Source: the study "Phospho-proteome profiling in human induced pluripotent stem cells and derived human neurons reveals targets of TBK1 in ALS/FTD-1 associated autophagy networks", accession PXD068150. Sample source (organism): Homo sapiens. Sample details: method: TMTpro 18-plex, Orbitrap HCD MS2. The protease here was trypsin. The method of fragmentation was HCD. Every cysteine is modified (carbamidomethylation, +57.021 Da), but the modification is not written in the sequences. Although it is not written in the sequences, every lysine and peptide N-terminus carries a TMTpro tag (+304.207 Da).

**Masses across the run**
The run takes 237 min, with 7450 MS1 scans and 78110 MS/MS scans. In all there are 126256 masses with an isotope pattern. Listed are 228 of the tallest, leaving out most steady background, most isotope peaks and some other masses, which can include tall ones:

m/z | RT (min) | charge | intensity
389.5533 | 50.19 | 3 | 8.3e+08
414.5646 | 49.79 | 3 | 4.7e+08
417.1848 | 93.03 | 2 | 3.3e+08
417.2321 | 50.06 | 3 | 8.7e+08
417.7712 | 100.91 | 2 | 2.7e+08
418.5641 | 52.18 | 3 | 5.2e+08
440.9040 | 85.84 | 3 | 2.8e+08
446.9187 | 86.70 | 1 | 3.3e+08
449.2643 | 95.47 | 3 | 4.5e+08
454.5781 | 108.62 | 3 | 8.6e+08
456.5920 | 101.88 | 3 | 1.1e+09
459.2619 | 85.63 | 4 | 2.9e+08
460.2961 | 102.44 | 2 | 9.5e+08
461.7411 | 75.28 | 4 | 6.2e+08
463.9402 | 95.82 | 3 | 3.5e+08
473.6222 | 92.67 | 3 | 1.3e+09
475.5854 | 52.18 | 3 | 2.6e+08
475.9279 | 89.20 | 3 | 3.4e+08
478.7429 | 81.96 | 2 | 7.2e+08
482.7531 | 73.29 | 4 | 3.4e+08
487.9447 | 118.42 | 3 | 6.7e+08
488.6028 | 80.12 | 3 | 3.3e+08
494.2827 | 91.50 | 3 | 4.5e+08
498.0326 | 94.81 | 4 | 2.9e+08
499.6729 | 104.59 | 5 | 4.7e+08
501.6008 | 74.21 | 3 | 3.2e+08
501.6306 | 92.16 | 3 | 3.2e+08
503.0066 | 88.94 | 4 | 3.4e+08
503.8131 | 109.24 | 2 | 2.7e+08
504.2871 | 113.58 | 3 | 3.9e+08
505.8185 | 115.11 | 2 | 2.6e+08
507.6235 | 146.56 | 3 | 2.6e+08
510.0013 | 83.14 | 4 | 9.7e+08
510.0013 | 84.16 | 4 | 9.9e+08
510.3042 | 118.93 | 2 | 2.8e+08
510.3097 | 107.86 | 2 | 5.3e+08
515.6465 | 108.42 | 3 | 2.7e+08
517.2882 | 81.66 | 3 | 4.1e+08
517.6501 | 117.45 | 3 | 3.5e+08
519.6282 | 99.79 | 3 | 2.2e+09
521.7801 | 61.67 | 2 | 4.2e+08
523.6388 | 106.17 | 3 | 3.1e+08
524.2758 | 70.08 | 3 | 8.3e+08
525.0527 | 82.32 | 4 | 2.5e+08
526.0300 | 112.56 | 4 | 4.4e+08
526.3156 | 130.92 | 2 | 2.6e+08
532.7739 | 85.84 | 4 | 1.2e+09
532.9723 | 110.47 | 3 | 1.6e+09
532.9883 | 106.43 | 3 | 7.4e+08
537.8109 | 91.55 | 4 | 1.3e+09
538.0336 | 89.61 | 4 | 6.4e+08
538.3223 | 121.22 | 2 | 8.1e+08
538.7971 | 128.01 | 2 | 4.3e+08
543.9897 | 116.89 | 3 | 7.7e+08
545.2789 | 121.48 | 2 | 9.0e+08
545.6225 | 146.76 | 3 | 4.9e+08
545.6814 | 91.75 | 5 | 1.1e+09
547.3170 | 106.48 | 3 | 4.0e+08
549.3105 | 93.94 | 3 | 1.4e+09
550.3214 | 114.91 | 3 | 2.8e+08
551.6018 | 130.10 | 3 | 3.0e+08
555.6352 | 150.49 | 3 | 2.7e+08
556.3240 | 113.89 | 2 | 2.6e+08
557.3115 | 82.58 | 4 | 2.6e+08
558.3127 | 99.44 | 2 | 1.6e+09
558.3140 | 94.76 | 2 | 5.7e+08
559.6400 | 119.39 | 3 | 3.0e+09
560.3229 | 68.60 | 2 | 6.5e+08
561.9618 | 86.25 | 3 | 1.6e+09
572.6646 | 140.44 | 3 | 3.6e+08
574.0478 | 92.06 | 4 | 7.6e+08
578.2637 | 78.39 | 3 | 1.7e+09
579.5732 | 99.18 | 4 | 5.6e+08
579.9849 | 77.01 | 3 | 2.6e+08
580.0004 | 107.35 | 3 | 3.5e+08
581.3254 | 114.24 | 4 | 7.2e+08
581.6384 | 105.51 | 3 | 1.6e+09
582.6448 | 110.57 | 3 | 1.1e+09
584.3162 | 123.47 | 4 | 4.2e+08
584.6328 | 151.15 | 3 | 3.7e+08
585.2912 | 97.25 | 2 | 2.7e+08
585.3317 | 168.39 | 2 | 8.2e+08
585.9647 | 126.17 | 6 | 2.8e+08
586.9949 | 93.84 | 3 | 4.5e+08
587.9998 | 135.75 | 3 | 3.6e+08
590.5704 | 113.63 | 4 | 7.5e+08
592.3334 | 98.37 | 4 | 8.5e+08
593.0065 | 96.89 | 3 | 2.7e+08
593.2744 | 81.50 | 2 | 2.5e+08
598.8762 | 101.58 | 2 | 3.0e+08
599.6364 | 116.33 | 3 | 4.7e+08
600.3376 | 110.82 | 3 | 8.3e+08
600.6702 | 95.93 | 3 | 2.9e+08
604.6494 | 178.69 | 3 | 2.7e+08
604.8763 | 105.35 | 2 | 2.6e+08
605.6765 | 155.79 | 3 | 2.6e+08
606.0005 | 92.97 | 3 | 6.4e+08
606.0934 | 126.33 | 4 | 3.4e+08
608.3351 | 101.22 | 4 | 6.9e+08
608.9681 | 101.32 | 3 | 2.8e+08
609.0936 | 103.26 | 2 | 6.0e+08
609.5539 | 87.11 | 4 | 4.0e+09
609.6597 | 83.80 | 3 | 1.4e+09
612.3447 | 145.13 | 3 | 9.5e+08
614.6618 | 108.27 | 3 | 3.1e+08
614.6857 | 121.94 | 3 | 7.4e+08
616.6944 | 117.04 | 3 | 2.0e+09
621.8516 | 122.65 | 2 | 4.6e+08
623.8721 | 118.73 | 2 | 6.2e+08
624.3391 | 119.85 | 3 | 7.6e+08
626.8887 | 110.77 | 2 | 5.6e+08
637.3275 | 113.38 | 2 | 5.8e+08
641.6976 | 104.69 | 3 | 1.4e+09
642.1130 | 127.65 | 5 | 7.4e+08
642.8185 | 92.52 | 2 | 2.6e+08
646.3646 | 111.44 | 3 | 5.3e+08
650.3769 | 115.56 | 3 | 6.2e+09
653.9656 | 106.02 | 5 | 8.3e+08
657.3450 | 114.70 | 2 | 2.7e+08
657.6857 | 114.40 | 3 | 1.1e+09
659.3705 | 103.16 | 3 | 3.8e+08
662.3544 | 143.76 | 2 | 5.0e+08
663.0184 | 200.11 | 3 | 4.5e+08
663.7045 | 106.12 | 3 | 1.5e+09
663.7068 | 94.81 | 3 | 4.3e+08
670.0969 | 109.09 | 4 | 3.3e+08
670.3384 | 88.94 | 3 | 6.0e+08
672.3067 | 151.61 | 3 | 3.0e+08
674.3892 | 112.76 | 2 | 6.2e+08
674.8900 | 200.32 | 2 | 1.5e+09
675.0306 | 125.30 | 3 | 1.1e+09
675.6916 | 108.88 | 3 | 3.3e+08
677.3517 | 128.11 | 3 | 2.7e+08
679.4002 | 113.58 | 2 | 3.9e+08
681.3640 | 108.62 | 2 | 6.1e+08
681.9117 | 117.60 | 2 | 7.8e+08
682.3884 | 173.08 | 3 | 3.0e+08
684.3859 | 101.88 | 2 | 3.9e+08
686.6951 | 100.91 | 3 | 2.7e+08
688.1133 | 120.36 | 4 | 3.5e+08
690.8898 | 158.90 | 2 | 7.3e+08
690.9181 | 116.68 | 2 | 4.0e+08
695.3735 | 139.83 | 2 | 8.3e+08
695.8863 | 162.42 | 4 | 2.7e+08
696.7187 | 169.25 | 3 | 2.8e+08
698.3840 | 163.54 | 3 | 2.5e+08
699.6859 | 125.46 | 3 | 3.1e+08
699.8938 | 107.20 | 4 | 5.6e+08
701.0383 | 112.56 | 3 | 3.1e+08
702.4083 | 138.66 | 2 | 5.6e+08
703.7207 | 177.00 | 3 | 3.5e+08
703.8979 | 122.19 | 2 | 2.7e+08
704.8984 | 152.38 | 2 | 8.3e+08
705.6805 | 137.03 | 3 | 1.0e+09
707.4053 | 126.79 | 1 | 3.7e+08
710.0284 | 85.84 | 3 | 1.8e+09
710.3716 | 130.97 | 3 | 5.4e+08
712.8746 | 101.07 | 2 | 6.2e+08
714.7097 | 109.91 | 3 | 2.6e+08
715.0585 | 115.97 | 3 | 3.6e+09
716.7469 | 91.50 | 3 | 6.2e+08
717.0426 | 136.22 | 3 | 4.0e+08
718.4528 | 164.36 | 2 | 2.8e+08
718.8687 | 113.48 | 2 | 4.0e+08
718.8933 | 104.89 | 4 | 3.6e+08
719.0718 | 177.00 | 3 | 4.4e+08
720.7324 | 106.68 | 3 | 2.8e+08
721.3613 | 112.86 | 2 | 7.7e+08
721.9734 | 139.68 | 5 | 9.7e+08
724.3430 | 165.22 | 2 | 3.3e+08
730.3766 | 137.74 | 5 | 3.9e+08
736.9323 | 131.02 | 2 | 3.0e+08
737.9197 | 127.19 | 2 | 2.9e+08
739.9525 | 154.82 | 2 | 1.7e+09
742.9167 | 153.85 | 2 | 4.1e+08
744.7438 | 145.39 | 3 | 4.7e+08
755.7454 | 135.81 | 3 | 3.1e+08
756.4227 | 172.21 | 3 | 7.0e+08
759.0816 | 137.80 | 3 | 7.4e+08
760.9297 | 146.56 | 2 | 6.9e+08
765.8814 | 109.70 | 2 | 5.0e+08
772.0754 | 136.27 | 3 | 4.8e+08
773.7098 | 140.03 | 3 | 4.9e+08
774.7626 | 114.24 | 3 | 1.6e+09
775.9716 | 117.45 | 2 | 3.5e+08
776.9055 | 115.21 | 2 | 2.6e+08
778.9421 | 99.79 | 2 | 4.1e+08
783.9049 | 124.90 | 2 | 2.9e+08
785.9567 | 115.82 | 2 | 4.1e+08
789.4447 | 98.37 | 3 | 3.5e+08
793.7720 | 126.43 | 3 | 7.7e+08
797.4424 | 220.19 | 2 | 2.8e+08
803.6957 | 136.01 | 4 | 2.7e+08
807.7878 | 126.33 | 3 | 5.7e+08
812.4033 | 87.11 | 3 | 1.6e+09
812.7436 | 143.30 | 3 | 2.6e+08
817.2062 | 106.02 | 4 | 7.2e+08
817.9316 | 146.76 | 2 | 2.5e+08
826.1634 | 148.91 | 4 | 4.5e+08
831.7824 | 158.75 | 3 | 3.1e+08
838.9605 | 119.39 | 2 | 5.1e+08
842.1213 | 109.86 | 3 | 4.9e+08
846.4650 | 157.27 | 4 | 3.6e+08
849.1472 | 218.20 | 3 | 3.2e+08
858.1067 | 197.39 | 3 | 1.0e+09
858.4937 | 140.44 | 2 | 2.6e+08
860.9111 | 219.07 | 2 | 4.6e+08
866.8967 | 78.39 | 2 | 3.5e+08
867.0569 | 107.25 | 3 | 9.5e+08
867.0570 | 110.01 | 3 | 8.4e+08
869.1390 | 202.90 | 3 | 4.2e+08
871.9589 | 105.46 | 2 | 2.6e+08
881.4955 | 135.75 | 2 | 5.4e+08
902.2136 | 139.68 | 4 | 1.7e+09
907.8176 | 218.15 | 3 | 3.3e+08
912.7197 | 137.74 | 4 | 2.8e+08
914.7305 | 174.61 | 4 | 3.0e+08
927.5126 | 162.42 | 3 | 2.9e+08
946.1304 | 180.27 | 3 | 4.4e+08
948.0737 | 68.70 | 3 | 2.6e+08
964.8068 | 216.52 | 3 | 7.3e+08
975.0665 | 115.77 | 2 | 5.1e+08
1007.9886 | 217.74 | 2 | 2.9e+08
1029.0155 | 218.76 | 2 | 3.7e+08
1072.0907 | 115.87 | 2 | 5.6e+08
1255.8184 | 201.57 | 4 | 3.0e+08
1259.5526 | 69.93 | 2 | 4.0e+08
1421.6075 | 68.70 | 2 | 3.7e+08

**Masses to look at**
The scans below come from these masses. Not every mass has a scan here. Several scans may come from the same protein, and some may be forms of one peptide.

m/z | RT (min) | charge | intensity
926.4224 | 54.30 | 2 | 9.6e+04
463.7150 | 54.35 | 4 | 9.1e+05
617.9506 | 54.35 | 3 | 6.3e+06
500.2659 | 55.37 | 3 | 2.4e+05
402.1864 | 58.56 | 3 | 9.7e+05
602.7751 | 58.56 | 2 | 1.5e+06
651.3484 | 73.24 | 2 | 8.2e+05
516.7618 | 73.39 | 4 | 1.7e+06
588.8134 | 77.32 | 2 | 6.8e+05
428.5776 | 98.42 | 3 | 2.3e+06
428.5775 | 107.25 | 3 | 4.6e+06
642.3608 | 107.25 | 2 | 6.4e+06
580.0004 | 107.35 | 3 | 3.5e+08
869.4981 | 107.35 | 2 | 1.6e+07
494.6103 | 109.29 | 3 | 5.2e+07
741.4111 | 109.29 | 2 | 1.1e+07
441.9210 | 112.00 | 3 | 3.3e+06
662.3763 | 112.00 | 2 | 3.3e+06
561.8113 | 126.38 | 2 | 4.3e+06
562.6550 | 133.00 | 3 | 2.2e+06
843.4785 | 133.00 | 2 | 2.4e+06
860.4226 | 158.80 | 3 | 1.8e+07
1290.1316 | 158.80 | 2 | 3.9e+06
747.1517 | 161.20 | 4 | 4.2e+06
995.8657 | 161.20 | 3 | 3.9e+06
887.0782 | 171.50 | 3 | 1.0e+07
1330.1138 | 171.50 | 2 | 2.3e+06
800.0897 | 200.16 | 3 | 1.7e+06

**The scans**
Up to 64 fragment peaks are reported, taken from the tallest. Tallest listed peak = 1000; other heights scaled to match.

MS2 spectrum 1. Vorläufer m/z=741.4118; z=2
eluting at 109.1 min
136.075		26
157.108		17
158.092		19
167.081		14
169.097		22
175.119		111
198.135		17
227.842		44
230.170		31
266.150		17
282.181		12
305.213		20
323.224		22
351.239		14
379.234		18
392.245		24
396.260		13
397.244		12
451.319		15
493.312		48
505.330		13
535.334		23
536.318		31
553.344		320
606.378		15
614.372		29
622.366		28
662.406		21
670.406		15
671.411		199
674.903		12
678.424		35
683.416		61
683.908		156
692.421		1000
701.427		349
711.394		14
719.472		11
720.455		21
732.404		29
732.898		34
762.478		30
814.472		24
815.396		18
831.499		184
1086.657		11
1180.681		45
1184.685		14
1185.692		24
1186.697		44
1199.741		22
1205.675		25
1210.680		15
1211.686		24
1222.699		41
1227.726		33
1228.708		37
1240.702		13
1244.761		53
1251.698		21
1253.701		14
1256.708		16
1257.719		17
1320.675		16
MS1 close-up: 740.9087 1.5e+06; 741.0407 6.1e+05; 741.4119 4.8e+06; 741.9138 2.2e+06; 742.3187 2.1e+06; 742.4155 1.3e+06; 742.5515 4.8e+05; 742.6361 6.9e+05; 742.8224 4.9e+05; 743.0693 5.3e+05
Interpreted peaks:
y1	175.119
y5	553.344
b1	392.245
b2	505.330
b3	606.378
b4	762.478
y1-H2O	157.108
y1-NH3	158.092
y5-NH3	536.318
y6-H3PO4	622.366
b5-H3PO4	831.499
prec-H3PO4^2	692.421
prec-H2O^2	732.404
prec-NH3^2	732.898
int. PA	169.097
int. PPA	266.150
int. PAI	282.181
int. PPAI	379.234
tag ion	305.213
ID: SLTRS[+79.9663]PPAIR [high, 99%]

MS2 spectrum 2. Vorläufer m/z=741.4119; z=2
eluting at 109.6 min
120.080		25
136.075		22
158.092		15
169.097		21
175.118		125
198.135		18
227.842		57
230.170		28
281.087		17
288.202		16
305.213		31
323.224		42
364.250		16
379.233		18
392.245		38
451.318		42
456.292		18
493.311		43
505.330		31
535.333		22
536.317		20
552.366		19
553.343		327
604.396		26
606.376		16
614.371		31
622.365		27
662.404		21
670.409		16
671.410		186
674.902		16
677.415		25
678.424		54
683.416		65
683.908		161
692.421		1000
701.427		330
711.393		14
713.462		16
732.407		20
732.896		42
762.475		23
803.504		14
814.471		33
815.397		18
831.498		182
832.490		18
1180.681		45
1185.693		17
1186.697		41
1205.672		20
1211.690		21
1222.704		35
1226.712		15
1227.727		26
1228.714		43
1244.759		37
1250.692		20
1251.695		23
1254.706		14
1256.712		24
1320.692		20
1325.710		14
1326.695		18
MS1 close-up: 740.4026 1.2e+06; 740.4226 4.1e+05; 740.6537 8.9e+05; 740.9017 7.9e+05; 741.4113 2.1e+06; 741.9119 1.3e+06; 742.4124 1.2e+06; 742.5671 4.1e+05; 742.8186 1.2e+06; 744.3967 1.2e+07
The same precursor as scan 1. Shared peaks include that scan's b1, b2, b3, b4, y1 and y5.
Interpreted peaks:
y1	175.118
y2	288.202
y4	456.292
y5	553.343
b1	392.245
b2	505.330
b3	606.376
b4	762.475
y1-NH3	158.092
y5-NH3	536.317
y6-H3PO4	622.365
b5-H3PO4	831.498
a1	364.250
prec-H3PO4^2	692.421
prec-H2O^2	732.407
prec-NH3^2	732.896
int. PA	169.097
int. PPAI	379.233
tag ion	305.213
ID: SLTRS[+79.9663]PPAIR [high, 99%]

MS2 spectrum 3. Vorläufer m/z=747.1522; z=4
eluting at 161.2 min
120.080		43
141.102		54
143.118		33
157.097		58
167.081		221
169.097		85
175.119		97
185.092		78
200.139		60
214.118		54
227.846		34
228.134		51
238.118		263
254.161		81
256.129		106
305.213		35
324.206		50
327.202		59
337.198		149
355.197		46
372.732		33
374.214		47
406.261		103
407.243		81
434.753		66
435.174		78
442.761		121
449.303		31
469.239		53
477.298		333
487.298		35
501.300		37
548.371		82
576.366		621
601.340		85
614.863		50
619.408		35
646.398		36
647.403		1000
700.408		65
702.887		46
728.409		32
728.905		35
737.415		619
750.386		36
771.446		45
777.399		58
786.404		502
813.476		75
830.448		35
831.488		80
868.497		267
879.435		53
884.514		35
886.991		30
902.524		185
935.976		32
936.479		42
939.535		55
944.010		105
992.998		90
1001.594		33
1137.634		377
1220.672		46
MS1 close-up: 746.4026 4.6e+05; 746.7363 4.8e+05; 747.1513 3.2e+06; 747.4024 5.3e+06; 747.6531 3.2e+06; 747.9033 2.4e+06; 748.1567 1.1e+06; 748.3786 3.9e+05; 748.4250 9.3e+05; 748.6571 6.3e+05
Interpreted peaks:
y1	175.119
y4	374.214
y5	487.298
y6	601.340
y7	700.408
y8	771.446
y9	868.497
y9^2	434.753
y10	939.535
y12	1137.634
y15^2	786.404
y17^2	879.435
y18^2	935.976
y19^2	992.998
b1	406.261
b2	477.298
b3	576.366
b4	647.403
b6	831.488
b7	902.524
b8	1001.594
y13-H3PO4	1220.672
y15-H3PO4^2	737.415
y15-H2O^2	777.399
y17-H3PO4^2	830.448
y18-H3PO4^2	886.991
y19-H3PO4^2	944.010
b6-H2O	813.476
b7-H2O	884.514
a2	449.303
a3	548.371
a4	619.408
int. AP-CO	141.102
int. PS-CO	157.097
int. PS-H2O	167.081
int. AP	169.097
int. PS	185.092
int. NL-CO	200.139
int. VN	214.118
int. NL	228.134
int. APS-H2O	238.118
int. PR	254.161
int. APS	256.129
int. VNL	327.202
int. VAPS	355.197
int. PRT[+79.9663]	435.174
int. PSAVN	469.239
tag ion	305.213
y18^2 M+1	936.479
ID: TAVAPSAVNLADPRT[+79.9663]PTAPAVNLAGAR [high, 98%]

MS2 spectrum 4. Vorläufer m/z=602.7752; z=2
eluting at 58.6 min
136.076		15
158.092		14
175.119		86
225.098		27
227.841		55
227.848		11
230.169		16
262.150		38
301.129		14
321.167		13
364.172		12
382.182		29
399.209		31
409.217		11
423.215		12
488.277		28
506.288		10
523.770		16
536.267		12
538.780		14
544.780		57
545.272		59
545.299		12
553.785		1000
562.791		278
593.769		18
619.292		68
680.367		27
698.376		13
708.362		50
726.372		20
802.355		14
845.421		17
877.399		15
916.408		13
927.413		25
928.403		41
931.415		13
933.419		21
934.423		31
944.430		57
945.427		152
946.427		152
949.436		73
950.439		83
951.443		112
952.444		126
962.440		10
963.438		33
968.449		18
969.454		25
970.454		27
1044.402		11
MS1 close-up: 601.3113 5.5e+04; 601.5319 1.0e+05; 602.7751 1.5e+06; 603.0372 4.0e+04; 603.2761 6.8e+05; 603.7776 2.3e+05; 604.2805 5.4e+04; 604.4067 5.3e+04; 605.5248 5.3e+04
Interpreted peaks:
y1	175.119
y2	262.150
y3	399.209
y5	619.292
y1-NH3	158.092
y3-NH3	382.182
b3-H3PO4	488.277
b4-H3PO4	545.299
b5-H3PO4	708.362
b6-H3PO4	845.421
b6-H3PO4^2	423.215
prec-H3PO4^2	553.785
prec-H2O^2	593.769
int. HS	225.098
int. YH	301.129
imm Y	136.076
ID: GGS[+79.9663]GYHSR [high, 99%]

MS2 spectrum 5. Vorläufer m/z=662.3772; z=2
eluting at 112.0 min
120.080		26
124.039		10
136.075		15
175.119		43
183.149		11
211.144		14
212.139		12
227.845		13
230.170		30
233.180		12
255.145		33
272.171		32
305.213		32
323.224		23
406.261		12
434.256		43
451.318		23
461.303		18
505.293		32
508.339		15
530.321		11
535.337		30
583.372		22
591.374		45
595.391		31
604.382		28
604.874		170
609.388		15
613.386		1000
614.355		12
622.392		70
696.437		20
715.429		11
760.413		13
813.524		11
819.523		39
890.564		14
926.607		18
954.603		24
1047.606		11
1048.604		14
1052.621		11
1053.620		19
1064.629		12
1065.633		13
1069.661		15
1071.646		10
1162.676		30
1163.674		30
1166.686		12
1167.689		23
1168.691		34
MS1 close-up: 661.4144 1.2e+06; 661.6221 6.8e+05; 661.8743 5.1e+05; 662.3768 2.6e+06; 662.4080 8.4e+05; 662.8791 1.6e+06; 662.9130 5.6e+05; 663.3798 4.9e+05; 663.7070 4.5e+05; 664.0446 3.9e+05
Interpreted peaks:
y1	175.119
y2	272.171
y5	595.391
y6	696.437
y2-NH3	255.145
b6-H3PO4	954.603
prec-H3PO4^2	613.386
int. PL-CO	183.149
int. PL	211.144
tag ion	305.213
ID: S[+79.9663]RTPLLPR [fairly high, 95%]

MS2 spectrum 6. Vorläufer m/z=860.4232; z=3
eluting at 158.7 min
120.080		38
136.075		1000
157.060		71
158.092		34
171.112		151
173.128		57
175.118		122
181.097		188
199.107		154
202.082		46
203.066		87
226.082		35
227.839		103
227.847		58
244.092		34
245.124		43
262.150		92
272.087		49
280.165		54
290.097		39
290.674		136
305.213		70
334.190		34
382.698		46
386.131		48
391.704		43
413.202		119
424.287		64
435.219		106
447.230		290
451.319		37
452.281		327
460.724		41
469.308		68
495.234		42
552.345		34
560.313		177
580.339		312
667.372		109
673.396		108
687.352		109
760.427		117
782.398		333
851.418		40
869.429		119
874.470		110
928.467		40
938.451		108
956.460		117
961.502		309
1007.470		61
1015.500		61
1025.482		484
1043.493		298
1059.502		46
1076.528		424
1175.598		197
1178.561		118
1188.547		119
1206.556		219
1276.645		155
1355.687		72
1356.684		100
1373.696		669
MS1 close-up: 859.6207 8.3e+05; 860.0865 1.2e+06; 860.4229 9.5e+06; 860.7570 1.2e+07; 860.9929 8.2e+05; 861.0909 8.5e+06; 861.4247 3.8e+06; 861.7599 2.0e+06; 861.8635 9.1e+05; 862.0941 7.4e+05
Interpreted peaks:
y1	175.118
y2	262.150
y4	447.230
y5	560.313
y6	673.396
y7	760.427
y8	874.470
y9	961.502
y10	1076.528
y11	1175.598
y12	1276.645
y13	1373.696
y13^2	687.352
b1	452.281
b2	580.339
b3	667.372
b4	782.398
b5	869.429
b6	956.460
b7	1043.493
b8	1206.556
y1-NH3	158.092
y2-NH3	245.124
y10-NH3	1059.502
y13-H2O	1355.687
b5-H2O	851.418
b6-H2O	938.451
b7-H2O	1025.482
b8-H2O	1188.547
a1	424.287
a2	552.345
a6	928.467
a7	1015.500
a8	1178.561
int. LG	171.112
int. PT-H2O	181.097
int. PT	199.107
int. SN	202.082
int. SD	203.066
int. SDS-H2O	272.087
int. SDS	290.097
int. PTVD	413.202
imm F	120.080
imm Y	136.075
tag ion	305.213
y13-H2O M+1	1356.684
ID: FQSDSSSYPTVDSNSLLGQSR [high, 99%]

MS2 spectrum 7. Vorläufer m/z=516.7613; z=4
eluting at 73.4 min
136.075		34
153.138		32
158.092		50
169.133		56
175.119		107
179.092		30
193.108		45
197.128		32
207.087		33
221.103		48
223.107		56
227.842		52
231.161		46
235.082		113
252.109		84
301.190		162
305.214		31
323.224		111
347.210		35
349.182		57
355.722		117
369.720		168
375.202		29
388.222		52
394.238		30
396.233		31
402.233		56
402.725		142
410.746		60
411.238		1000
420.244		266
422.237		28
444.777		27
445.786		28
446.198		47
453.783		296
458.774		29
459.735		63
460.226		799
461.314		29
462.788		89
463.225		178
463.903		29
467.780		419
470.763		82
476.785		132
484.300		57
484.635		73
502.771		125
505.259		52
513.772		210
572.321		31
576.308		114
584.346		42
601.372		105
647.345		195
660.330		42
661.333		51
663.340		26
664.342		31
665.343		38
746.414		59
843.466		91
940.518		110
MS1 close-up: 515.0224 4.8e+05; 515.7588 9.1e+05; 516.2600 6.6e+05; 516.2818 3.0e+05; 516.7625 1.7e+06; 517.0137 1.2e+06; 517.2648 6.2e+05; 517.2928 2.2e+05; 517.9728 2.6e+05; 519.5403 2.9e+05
Interpreted peaks:
y1	175.119
y3	349.182
y4	463.225
y5	576.308
y6	647.345
y7	746.414
y8	843.466
y8^2	422.237
y9	940.518
y9^2	470.763
y1-NH3	158.092
y4-NH3	446.198
b7-H3PO4^2	513.772
tag ion	305.214
ID: NHSGSRT[+79.9663]PPVALNSSR [low, 55%] / NHS[+79.9663]GSRTPPVALNSSR [very low, 25%] / NHSGS[+79.9663]RTPPVALNSSR [very low, 20%]
The site of the modification is ambiguous.

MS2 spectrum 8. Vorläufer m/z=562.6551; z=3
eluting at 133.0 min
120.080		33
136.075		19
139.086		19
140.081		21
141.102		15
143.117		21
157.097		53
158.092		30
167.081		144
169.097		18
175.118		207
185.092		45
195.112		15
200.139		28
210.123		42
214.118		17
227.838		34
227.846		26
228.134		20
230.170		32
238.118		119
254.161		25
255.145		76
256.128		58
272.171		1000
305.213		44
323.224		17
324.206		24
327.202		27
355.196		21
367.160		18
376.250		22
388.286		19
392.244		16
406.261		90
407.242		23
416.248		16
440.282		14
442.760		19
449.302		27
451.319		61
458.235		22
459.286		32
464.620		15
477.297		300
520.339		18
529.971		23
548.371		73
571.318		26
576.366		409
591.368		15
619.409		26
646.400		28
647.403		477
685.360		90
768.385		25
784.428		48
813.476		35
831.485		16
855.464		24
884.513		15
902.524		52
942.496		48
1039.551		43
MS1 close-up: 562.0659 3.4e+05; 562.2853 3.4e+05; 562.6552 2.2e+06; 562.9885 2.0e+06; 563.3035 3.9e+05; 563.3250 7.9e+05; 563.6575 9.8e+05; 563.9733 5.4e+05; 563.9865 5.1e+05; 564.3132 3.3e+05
Relative to scan 3, the neutral mass is about 1299.64 Da lighter. The peaks in common include that scan's b1, b2, b3, b4, b6, b7 and y1.
Interpreted peaks:
y1	175.118
y2	272.171
y4	458.235
y5	571.318
y6	685.360
y7	784.428
y8	855.464
y9	942.496
y10	1039.551
b1	406.261
b2	477.297
b3	576.366
b4	647.403
b6	831.485
b7	902.524
y1-NH3	158.092
y2-H2O	254.161
y2-NH3	255.145
b2-H2O	459.286
b6-H2O	813.476
b7-H2O	884.513
a2	449.302
a3	548.371
a4	619.409
int. AP-CO	141.102
int. PS-CO	157.097
int. PS-H2O	167.081
int. AP	169.097
int. PS	185.092
int. NL-CO	200.139
int. VN	214.118
int. NL	228.134
int. APS-H2O	238.118
int. APS	256.128
int. VNL	327.202
int. VAPS	355.196
tag ion	305.213
ID: TAVAPSAVNLADPR [high, 99%]

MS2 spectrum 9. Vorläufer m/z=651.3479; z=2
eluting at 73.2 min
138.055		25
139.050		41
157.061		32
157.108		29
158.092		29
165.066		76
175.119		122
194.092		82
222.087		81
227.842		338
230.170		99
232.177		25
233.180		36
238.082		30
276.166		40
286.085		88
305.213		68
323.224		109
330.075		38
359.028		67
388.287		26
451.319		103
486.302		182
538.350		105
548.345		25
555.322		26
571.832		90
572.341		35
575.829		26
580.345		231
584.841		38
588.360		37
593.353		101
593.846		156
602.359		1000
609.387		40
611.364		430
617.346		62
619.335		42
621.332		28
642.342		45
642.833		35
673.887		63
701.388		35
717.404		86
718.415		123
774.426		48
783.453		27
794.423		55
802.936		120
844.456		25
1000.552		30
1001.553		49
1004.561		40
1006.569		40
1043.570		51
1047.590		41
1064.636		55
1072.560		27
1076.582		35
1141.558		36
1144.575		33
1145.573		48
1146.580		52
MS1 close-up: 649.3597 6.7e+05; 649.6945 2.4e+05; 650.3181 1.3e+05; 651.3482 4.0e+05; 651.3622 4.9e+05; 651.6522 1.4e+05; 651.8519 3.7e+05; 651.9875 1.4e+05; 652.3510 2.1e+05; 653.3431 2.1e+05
Interpreted peaks:
y1	175.119
y2	276.166
y4	486.302
b2	548.345
y1-H2O	157.108
y1-NH3	158.092
y5-H3PO4	555.322
b4-H3PO4	718.415
prec-H3PO4^2	602.359
prec-H2O^2	642.342
prec-NH3^2	642.833
tag ion	305.213
ID: SRTS[+79.9663]PITR [fairly high, 95%]

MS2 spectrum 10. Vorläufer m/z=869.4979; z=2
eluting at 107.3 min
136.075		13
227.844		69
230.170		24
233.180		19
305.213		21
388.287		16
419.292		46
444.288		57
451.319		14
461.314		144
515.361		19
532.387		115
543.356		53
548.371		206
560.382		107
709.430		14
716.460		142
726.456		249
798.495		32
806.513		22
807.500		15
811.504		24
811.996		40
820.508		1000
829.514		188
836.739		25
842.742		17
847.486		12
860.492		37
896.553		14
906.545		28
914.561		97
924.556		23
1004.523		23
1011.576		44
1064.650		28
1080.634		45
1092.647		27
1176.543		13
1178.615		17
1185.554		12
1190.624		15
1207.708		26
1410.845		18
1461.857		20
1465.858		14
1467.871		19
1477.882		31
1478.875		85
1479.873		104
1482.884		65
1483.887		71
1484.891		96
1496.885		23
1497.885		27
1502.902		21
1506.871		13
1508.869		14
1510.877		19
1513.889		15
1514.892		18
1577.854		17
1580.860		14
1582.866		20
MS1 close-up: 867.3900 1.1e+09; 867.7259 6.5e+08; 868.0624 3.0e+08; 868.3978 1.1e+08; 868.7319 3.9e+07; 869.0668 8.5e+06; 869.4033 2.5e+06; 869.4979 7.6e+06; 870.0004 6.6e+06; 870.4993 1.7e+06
Interpreted peaks:
y1	451.319
y2	548.371
y4	716.460
y6	914.561
y8	1178.615
b1	461.314
b2	560.382
b8	1190.624
y6-H2O	896.553
y8-H3PO4	1080.634
b2-NH3	543.356
b4-H3PO4	726.456
b6-H3PO4	924.556
b6-H2O	1004.523
b8-H3PO4	1092.647
a2	532.387
prec-H3PO4^2	820.508
prec-H2O^2	860.492
tag ion	305.213
ID: RVPS[+79.9663]PTPAPK [high, 99%]

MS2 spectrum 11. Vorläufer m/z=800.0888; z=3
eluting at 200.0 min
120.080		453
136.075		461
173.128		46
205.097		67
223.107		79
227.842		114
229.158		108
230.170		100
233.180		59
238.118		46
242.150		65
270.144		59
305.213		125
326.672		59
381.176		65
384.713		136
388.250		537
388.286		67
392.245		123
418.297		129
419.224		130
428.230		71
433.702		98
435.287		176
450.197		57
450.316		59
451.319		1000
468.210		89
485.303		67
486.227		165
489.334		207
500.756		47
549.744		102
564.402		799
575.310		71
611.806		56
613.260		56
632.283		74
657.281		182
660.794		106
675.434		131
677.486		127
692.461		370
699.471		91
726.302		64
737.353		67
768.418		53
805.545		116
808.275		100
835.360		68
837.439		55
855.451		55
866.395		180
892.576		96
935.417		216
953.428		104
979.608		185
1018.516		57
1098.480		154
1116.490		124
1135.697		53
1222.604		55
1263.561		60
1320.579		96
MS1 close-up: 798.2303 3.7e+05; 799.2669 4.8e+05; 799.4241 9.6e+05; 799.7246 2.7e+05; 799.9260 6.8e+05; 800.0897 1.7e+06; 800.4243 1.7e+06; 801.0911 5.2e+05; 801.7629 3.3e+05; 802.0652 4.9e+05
Interpreted peaks:
y1	451.319
y2	564.402
y3	692.461
y4	805.545
y5	892.576
y6	979.608
y8	1135.697
b1	486.227
b4	737.353
b5	866.395
b6	953.428
b7	1116.490
b8	1263.561
b9	1320.579
y3-NH3	675.434
b2-H3PO4	485.303
b5-H3PO4	768.418
b6-H3PO4	855.451
b6-H2O	935.417
b7-H3PO4	1018.516
b7-H2O	1098.480
b9-H3PO4	1222.604
int. FG	205.097
int. LQ	242.150
int. PPGE	381.176
int. PPGES	468.210
imm F	120.080
imm Y	136.075
tag ion	305.213
ID: T[+79.9663]PPGESYFGVSSLQLK [high, 99%]

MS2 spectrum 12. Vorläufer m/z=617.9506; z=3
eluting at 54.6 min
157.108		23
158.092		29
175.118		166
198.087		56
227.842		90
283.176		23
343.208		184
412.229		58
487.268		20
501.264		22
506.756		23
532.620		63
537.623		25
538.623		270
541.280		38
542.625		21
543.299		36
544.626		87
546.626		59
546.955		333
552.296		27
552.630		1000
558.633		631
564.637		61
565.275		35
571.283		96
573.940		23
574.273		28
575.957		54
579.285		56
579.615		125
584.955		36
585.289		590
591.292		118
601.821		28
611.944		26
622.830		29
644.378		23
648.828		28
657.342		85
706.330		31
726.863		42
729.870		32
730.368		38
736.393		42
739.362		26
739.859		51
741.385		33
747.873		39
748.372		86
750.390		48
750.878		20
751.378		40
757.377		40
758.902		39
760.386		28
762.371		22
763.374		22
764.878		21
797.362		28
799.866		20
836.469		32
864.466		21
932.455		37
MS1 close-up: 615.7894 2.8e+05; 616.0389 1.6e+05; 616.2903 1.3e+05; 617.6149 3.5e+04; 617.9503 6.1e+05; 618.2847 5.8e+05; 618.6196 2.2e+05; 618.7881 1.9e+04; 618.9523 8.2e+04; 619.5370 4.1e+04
Interpreted peaks:
y1	175.118
y3	343.208
y1-H2O	157.108
y1-NH3	158.092
y4-H3PO4	412.229
y9-H3PO4^2	506.756
b4-H3PO4	644.378
b6-H3PO4	864.466
b7-H3PO4^2	501.264
b9-H3PO4^2	622.830
b10-H3PO4^2	706.330
prec-H3PO4^3	585.289
prec-H2O^3	611.944
ID: RGGS[+79.9663]GYHSRS[+79.9663]PAR [high, 98%]

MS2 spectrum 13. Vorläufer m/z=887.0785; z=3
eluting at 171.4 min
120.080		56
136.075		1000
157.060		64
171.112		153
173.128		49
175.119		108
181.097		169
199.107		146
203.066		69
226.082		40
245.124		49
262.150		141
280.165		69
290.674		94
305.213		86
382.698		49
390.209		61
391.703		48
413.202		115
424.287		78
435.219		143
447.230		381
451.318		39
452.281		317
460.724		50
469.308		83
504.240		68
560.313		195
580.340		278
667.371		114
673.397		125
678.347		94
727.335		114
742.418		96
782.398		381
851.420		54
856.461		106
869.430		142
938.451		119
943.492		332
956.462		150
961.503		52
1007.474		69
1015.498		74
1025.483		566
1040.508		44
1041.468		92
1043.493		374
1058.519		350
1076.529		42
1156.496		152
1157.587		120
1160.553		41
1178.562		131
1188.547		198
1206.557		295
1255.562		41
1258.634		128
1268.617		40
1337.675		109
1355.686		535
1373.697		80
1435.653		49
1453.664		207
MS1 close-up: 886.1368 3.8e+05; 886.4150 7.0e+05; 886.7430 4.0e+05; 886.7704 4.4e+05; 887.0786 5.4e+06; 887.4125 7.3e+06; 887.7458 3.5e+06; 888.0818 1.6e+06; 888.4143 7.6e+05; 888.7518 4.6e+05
Against scan 6, the neutral mass is about 79.97 Da heavier. Recurring here: that scan's b6, b7, b8, y1, y2, y4, y5 and y6. Moved by the same mass, divided by the ion's charge: scan 6's y9 to 1041.468, y10 to 1156.496, y11 to 1255.562, y13 to 1453.664, y13^2 to 727.335.
Interpreted peaks:
y1	175.119
y2	262.150
y3	390.209
y4	447.230
y5	560.313
y6	673.397
y9	1041.468
y10	1156.496
y11	1255.562
y13	1453.664
y13^2	727.335
b1	452.281
b2	580.340
b3	667.371
b4	782.398
b5	869.430
b6	956.462
b7	1043.493
b8	1206.557
y2-NH3	245.124
y7-H3PO4	742.418
y8-H3PO4	856.461
y9-H3PO4	943.492
y10-H3PO4	1058.519
y11-H3PO4	1157.587
y12-H3PO4	1258.634
y13-H3PO4	1355.686
y13-H2O	1435.653
y13-H3PO4^2	678.347
b5-H2O	851.420
b6-H2O	938.451
b7-H2O	1025.483
b8-H2O	1188.547
a1	424.287
a7	1015.498
a8	1178.562
int. LG	171.112
int. PT-H2O	181.097
int. PT	199.107
int. SD	203.066
int. PTVD	413.202
imm F	120.080
imm Y	136.075
tag ion	305.213
ID: FQSDSSSYPTVDSNS[+79.9663]LLGQSR [high, 98%]

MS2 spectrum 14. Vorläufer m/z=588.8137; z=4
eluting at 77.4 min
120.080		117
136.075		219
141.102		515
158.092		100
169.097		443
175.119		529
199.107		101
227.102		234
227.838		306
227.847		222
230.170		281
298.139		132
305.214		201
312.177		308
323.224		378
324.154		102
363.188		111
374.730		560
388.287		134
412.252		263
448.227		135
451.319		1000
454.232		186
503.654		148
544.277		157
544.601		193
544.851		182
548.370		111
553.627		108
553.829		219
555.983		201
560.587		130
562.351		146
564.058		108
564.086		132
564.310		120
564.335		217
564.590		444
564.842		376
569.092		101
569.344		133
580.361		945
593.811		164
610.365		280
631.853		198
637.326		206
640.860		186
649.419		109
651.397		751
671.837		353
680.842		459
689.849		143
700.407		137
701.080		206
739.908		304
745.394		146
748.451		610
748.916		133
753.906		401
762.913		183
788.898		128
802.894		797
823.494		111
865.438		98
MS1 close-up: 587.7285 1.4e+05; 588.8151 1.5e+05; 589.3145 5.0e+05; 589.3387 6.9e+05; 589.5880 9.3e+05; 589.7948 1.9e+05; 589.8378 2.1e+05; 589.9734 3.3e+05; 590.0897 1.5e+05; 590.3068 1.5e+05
Interpreted peaks:
y1	451.319
y2	580.361
y3	651.397
y4	748.451
y4^2	374.730
b9^2	689.849
b11^2	802.894
y2-H2O	562.351
b4-H3PO4	823.494
b4-H3PO4^2	412.252
b6-H2O^2	544.277
b7-H3PO4^2	553.829
b7-H2O^2	593.811
b8-H2O^2	637.326
b9-H3PO4^2	640.860
b9-H2O^2	680.842
b11-H3PO4^2	753.906
int. PA-CO	141.102
int. PA	169.097
int. PE-CO	199.107
int. PE	227.102
int. EPA	298.139
int. PEP	324.154
tag ion	305.214
ID: HRRS[+79.9663]PSVSSPEPAEK [fairly high, 95%]

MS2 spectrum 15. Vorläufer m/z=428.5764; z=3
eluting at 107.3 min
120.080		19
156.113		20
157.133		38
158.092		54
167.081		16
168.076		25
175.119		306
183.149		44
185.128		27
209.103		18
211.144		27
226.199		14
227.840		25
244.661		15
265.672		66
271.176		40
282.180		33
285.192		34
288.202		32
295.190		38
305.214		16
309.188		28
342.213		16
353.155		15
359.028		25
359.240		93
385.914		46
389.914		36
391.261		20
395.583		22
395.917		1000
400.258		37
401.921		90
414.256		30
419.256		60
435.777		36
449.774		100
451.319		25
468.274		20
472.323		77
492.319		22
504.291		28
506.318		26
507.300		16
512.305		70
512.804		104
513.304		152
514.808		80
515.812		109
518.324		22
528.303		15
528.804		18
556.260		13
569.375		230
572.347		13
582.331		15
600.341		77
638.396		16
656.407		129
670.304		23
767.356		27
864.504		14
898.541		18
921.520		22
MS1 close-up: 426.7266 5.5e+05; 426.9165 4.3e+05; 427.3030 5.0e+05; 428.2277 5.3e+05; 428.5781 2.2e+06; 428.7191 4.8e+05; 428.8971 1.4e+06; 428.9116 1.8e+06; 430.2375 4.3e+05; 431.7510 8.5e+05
Interpreted peaks:
y1	175.119
y2	288.202
y3	359.240
y4	472.323
y5	569.375
y5^2	285.192
y6	656.407
y1-NH3	158.092
y2-NH3	271.176
y3-NH3	342.213
y6-H2O	638.396
b2-H3PO4^2	265.672
b3-H3PO4^2	309.188
b5-H3PO4^2	414.256
b6-H3PO4	898.541
b6-H3PO4^2	449.774
b7-H3PO4^2	506.318
prec-H3PO4^3	395.917
int. LA-CO	157.133
int. PL-CO	183.149
int. LA	185.128
int. PL	211.144
int. PLA	282.180
tag ion	305.214
ID: S[+79.9663]RSPLAIR [high, 98%]

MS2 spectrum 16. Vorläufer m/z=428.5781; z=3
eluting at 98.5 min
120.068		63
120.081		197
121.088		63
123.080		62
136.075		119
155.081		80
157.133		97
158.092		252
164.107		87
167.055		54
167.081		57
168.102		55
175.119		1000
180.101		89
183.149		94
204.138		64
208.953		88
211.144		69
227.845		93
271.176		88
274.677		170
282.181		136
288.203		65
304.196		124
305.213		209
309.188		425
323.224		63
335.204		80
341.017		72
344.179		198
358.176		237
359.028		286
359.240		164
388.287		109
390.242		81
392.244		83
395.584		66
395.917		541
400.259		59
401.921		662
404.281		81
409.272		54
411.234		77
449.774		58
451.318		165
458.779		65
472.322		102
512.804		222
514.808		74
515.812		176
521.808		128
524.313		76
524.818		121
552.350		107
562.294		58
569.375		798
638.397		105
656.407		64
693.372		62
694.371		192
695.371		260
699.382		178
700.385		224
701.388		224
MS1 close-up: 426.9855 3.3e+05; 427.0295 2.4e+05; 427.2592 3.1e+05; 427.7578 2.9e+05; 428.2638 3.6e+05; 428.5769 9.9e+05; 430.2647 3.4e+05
Same precursor as scan 15, but 9 min earlier. A modification may sit on another residue here, which would move the fragments between the two sites. Shared peaks include that scan's y1, y2, y3, y4 and y5.
Interpreted peaks:
y1	175.119
y2	288.203
y3	359.240
y4	472.322
y5	569.375
b1	392.244
b2^2	274.677
b3^2	358.176
y1-NH3	158.092
y2-NH3	271.176
y5-NH3	552.350
y6-H3PO4	638.397
b3-H3PO4^2	309.188
b6-H3PO4^2	449.774
prec-H3PO4^3	395.917
int. PL-CO	183.149
int. PL	211.144
int. PLA	282.181
tag ion	305.213
ID: SRS[+79.9663]PLAIR [high, 98%]

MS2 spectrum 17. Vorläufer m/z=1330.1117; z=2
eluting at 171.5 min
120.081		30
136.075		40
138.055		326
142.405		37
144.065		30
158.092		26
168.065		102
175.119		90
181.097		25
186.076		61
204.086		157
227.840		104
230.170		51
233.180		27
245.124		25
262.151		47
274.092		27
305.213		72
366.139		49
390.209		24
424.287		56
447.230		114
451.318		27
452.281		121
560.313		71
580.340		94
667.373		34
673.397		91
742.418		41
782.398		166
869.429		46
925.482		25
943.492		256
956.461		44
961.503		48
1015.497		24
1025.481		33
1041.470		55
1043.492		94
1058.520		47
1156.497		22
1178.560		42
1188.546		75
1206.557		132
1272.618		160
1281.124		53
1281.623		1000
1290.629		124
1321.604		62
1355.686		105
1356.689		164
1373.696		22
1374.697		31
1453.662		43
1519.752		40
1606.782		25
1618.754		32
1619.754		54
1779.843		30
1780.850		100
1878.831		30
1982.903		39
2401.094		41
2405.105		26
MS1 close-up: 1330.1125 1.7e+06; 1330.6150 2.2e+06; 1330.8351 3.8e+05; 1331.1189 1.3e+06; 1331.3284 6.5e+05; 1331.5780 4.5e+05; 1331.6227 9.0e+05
The same neutral mass as scan 13, at another charge and at about the same time. Recurring here: scan 13's y2, y3, y4, y5, y6, y9, y10 and y13.
Interpreted peaks:
y1	175.119
y2	262.151
y3	390.209
y4	447.230
y5	560.313
y6	673.397
y9	1041.470
y10	1156.497
y13	1453.662
b1	452.281
b2	580.340
b3	667.373
b4	782.398
b5	869.429
b6	956.461
b7	1043.492
b8	1206.557
b12	1618.754
y1-NH3	158.092
y2-NH3	245.124
y7-H3PO4	742.418
y9-H3PO4	943.492
y10-H3PO4	1058.520
y13-H3PO4	1355.686
y17-H3PO4	1779.843
b7-H2O	1025.481
b8-H2O	1188.546
a1	424.287
a7	1015.497
a8	1178.560
prec-H3PO4^2	1281.124
prec-NH3^2	1321.604
imm F	120.081
imm Y	136.075
tag ion	305.213
y13-H3PO4 M+1	1356.689
b12 M+1	1619.754
ID: FQSDSSSYPTVDSNS[+79.9663]LLGQSR [fairly high, 95%]

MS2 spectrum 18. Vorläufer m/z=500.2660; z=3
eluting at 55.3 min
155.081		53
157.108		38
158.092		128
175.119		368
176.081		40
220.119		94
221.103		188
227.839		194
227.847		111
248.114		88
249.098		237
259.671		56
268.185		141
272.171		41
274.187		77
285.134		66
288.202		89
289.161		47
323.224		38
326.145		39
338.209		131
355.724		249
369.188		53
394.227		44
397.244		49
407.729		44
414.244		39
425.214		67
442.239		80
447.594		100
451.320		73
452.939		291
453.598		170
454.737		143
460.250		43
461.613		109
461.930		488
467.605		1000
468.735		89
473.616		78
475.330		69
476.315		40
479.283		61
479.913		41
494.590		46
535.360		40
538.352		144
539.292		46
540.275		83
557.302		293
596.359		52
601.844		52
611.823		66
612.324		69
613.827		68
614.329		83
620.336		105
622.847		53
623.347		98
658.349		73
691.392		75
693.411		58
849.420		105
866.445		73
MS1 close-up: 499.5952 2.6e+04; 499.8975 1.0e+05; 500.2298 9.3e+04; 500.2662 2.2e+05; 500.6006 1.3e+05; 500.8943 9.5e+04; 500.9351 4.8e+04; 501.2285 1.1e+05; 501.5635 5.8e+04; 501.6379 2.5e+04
Interpreted peaks:
y1	175.119
y4	460.250
y5	557.302
y6	658.349
y7^2	407.729
b2^2	259.671
y1-H2O	157.108
y1-NH3	158.092
y4-H2O	442.239
y5-H2O	539.292
y5-NH3	540.275
prec-H3PO4^3	467.605
prec-NH3^3	494.590
ID: GRS[+79.9663]RTPPTSR [medium, 80%] / GRSRT[+79.9663]PPTSR [very low, 20%]
The site of the modification is ambiguous.

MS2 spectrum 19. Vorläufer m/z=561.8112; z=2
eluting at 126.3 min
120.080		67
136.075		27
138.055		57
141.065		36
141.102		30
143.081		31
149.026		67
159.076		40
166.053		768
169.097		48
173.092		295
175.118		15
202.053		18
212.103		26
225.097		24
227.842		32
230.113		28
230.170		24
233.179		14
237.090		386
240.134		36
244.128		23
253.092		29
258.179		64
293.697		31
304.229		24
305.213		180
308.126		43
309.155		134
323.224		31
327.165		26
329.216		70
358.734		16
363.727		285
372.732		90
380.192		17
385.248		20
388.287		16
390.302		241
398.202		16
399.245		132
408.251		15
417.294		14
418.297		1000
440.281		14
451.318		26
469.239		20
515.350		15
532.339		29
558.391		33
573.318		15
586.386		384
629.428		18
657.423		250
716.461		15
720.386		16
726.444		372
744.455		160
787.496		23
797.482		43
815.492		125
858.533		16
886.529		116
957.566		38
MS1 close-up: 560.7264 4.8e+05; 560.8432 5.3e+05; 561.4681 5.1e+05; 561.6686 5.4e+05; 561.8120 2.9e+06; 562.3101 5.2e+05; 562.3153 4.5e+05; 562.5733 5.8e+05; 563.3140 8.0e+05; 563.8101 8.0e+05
Interpreted peaks:
y1	166.053
y2	237.090
y3	308.126
b1	418.297
b2	515.350
b3	586.386
b4	657.423
b5	744.455
b6	815.492
b7	886.529
b8	957.566
y2-CH4SO	173.092
y3-CH4SO	244.128
b5-H2O	726.444
b6-H2O	797.482
a1	390.302
a3	558.391
a4	629.428
a5	716.461
a6	787.496
a7	858.533
int. AS-H2O	141.065
int. PA-CO	141.102
int. AA	143.081
int. AS	159.076
int. PA	169.097
int. AAS-H2O	212.103
int. AAS	230.113
int. PAA	240.134
int. PAAS	327.165
int. PAASA	398.202
int. PAASAA	469.239
tag ion	305.213
ID: IPAASAAAM[+15.9949] [high, 99%]

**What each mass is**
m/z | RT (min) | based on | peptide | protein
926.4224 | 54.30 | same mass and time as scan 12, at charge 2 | RGGS[+79.9663]GYHSRS[+79.9663]PAR | SRRM2
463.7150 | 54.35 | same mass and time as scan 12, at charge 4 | RGGS[+79.9663]GYHSRS[+79.9663]PAR | SRRM2
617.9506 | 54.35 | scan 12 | RGGS[+79.9663]GYHSRS[+79.9663]PAR | SRRM2
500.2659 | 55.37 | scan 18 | GRS[+79.9663]RTPPTSR (site uncertain) | SRRM2
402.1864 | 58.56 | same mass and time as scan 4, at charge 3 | GGS[+79.9663]GYHSR | SRRM2
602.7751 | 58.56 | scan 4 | GGS[+79.9663]GYHSR | SRRM2
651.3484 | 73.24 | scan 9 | SRTS[+79.9663]PITR | SRRM2
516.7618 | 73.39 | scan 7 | NHSGSRT[+79.9663]PPVALNSSR (site uncertain) | SRRM2
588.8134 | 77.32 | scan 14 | HRRS[+79.9663]PSVSSPEPAEK | SRRM2
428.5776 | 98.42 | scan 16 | SRS[+79.9663]PLAIR | SRRM2
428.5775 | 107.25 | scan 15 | S[+79.9663]RSPLAIR | SRRM2
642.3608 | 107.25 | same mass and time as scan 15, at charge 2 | S[+79.9663]RSPLAIR | SRRM2
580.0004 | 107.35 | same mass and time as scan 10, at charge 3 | RVPS[+79.9663]PTPAPK | SRRM2
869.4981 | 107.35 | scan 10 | RVPS[+79.9663]PTPAPK | SRRM2
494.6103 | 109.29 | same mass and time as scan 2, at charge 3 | SLTRS[+79.9663]PPAIR | SRRM2
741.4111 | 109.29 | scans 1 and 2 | SLTRS[+79.9663]PPAIR | SRRM2
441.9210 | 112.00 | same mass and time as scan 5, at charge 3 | S[+79.9663]RTPLLPR | SRRM2
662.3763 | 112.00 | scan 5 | S[+79.9663]RTPLLPR | SRRM2
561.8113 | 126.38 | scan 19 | IPAASAAAM[+15.9949] | SRRM2
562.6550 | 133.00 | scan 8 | TAVAPSAVNLADPR | SRRM2
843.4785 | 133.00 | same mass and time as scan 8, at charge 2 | TAVAPSAVNLADPR | SRRM2
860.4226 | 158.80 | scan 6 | FQSDSSSYPTVDSNSLLGQSR | SRRM2
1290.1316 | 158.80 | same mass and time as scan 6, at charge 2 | FQSDSSSYPTVDSNSLLGQSR | SRRM2
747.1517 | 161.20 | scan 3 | TAVAPSAVNLADPRT[+79.9663]PTAPAVNLAGAR | SRRM2
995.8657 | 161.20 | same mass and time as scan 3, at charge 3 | TAVAPSAVNLADPRT[+79.9663]PTAPAVNLAGAR | SRRM2
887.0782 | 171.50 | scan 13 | FQSDSSSYPTVDSNS[+79.9663]LLGQSR | SRRM2
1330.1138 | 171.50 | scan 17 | FQSDSSSYPTVDSNS[+79.9663]LLGQSR | SRRM2
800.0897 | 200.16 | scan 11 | T[+79.9663]PPGESYFGVSSLQLK | SRRM2

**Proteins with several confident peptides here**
- Scans 1, 2, 3, 4, 5, 6, 7, 8, 9, 10, 11, 12, 13, 14, 15, 16, 17, 18 and 19: 15 peptides of Serine/arginine repetitive matrix protein 2 (SRRM2, Q9UQ35). These scans cover residues 1043-1058, 1138-1158, 1724-1738, 1815-1827, 1840-1849, 1972-1979, 2032-2039, 2044-2051, 2067-2076, 2098-2113, 2232-2240, 2275-2301 and 2578-2587 of its 2752 residues.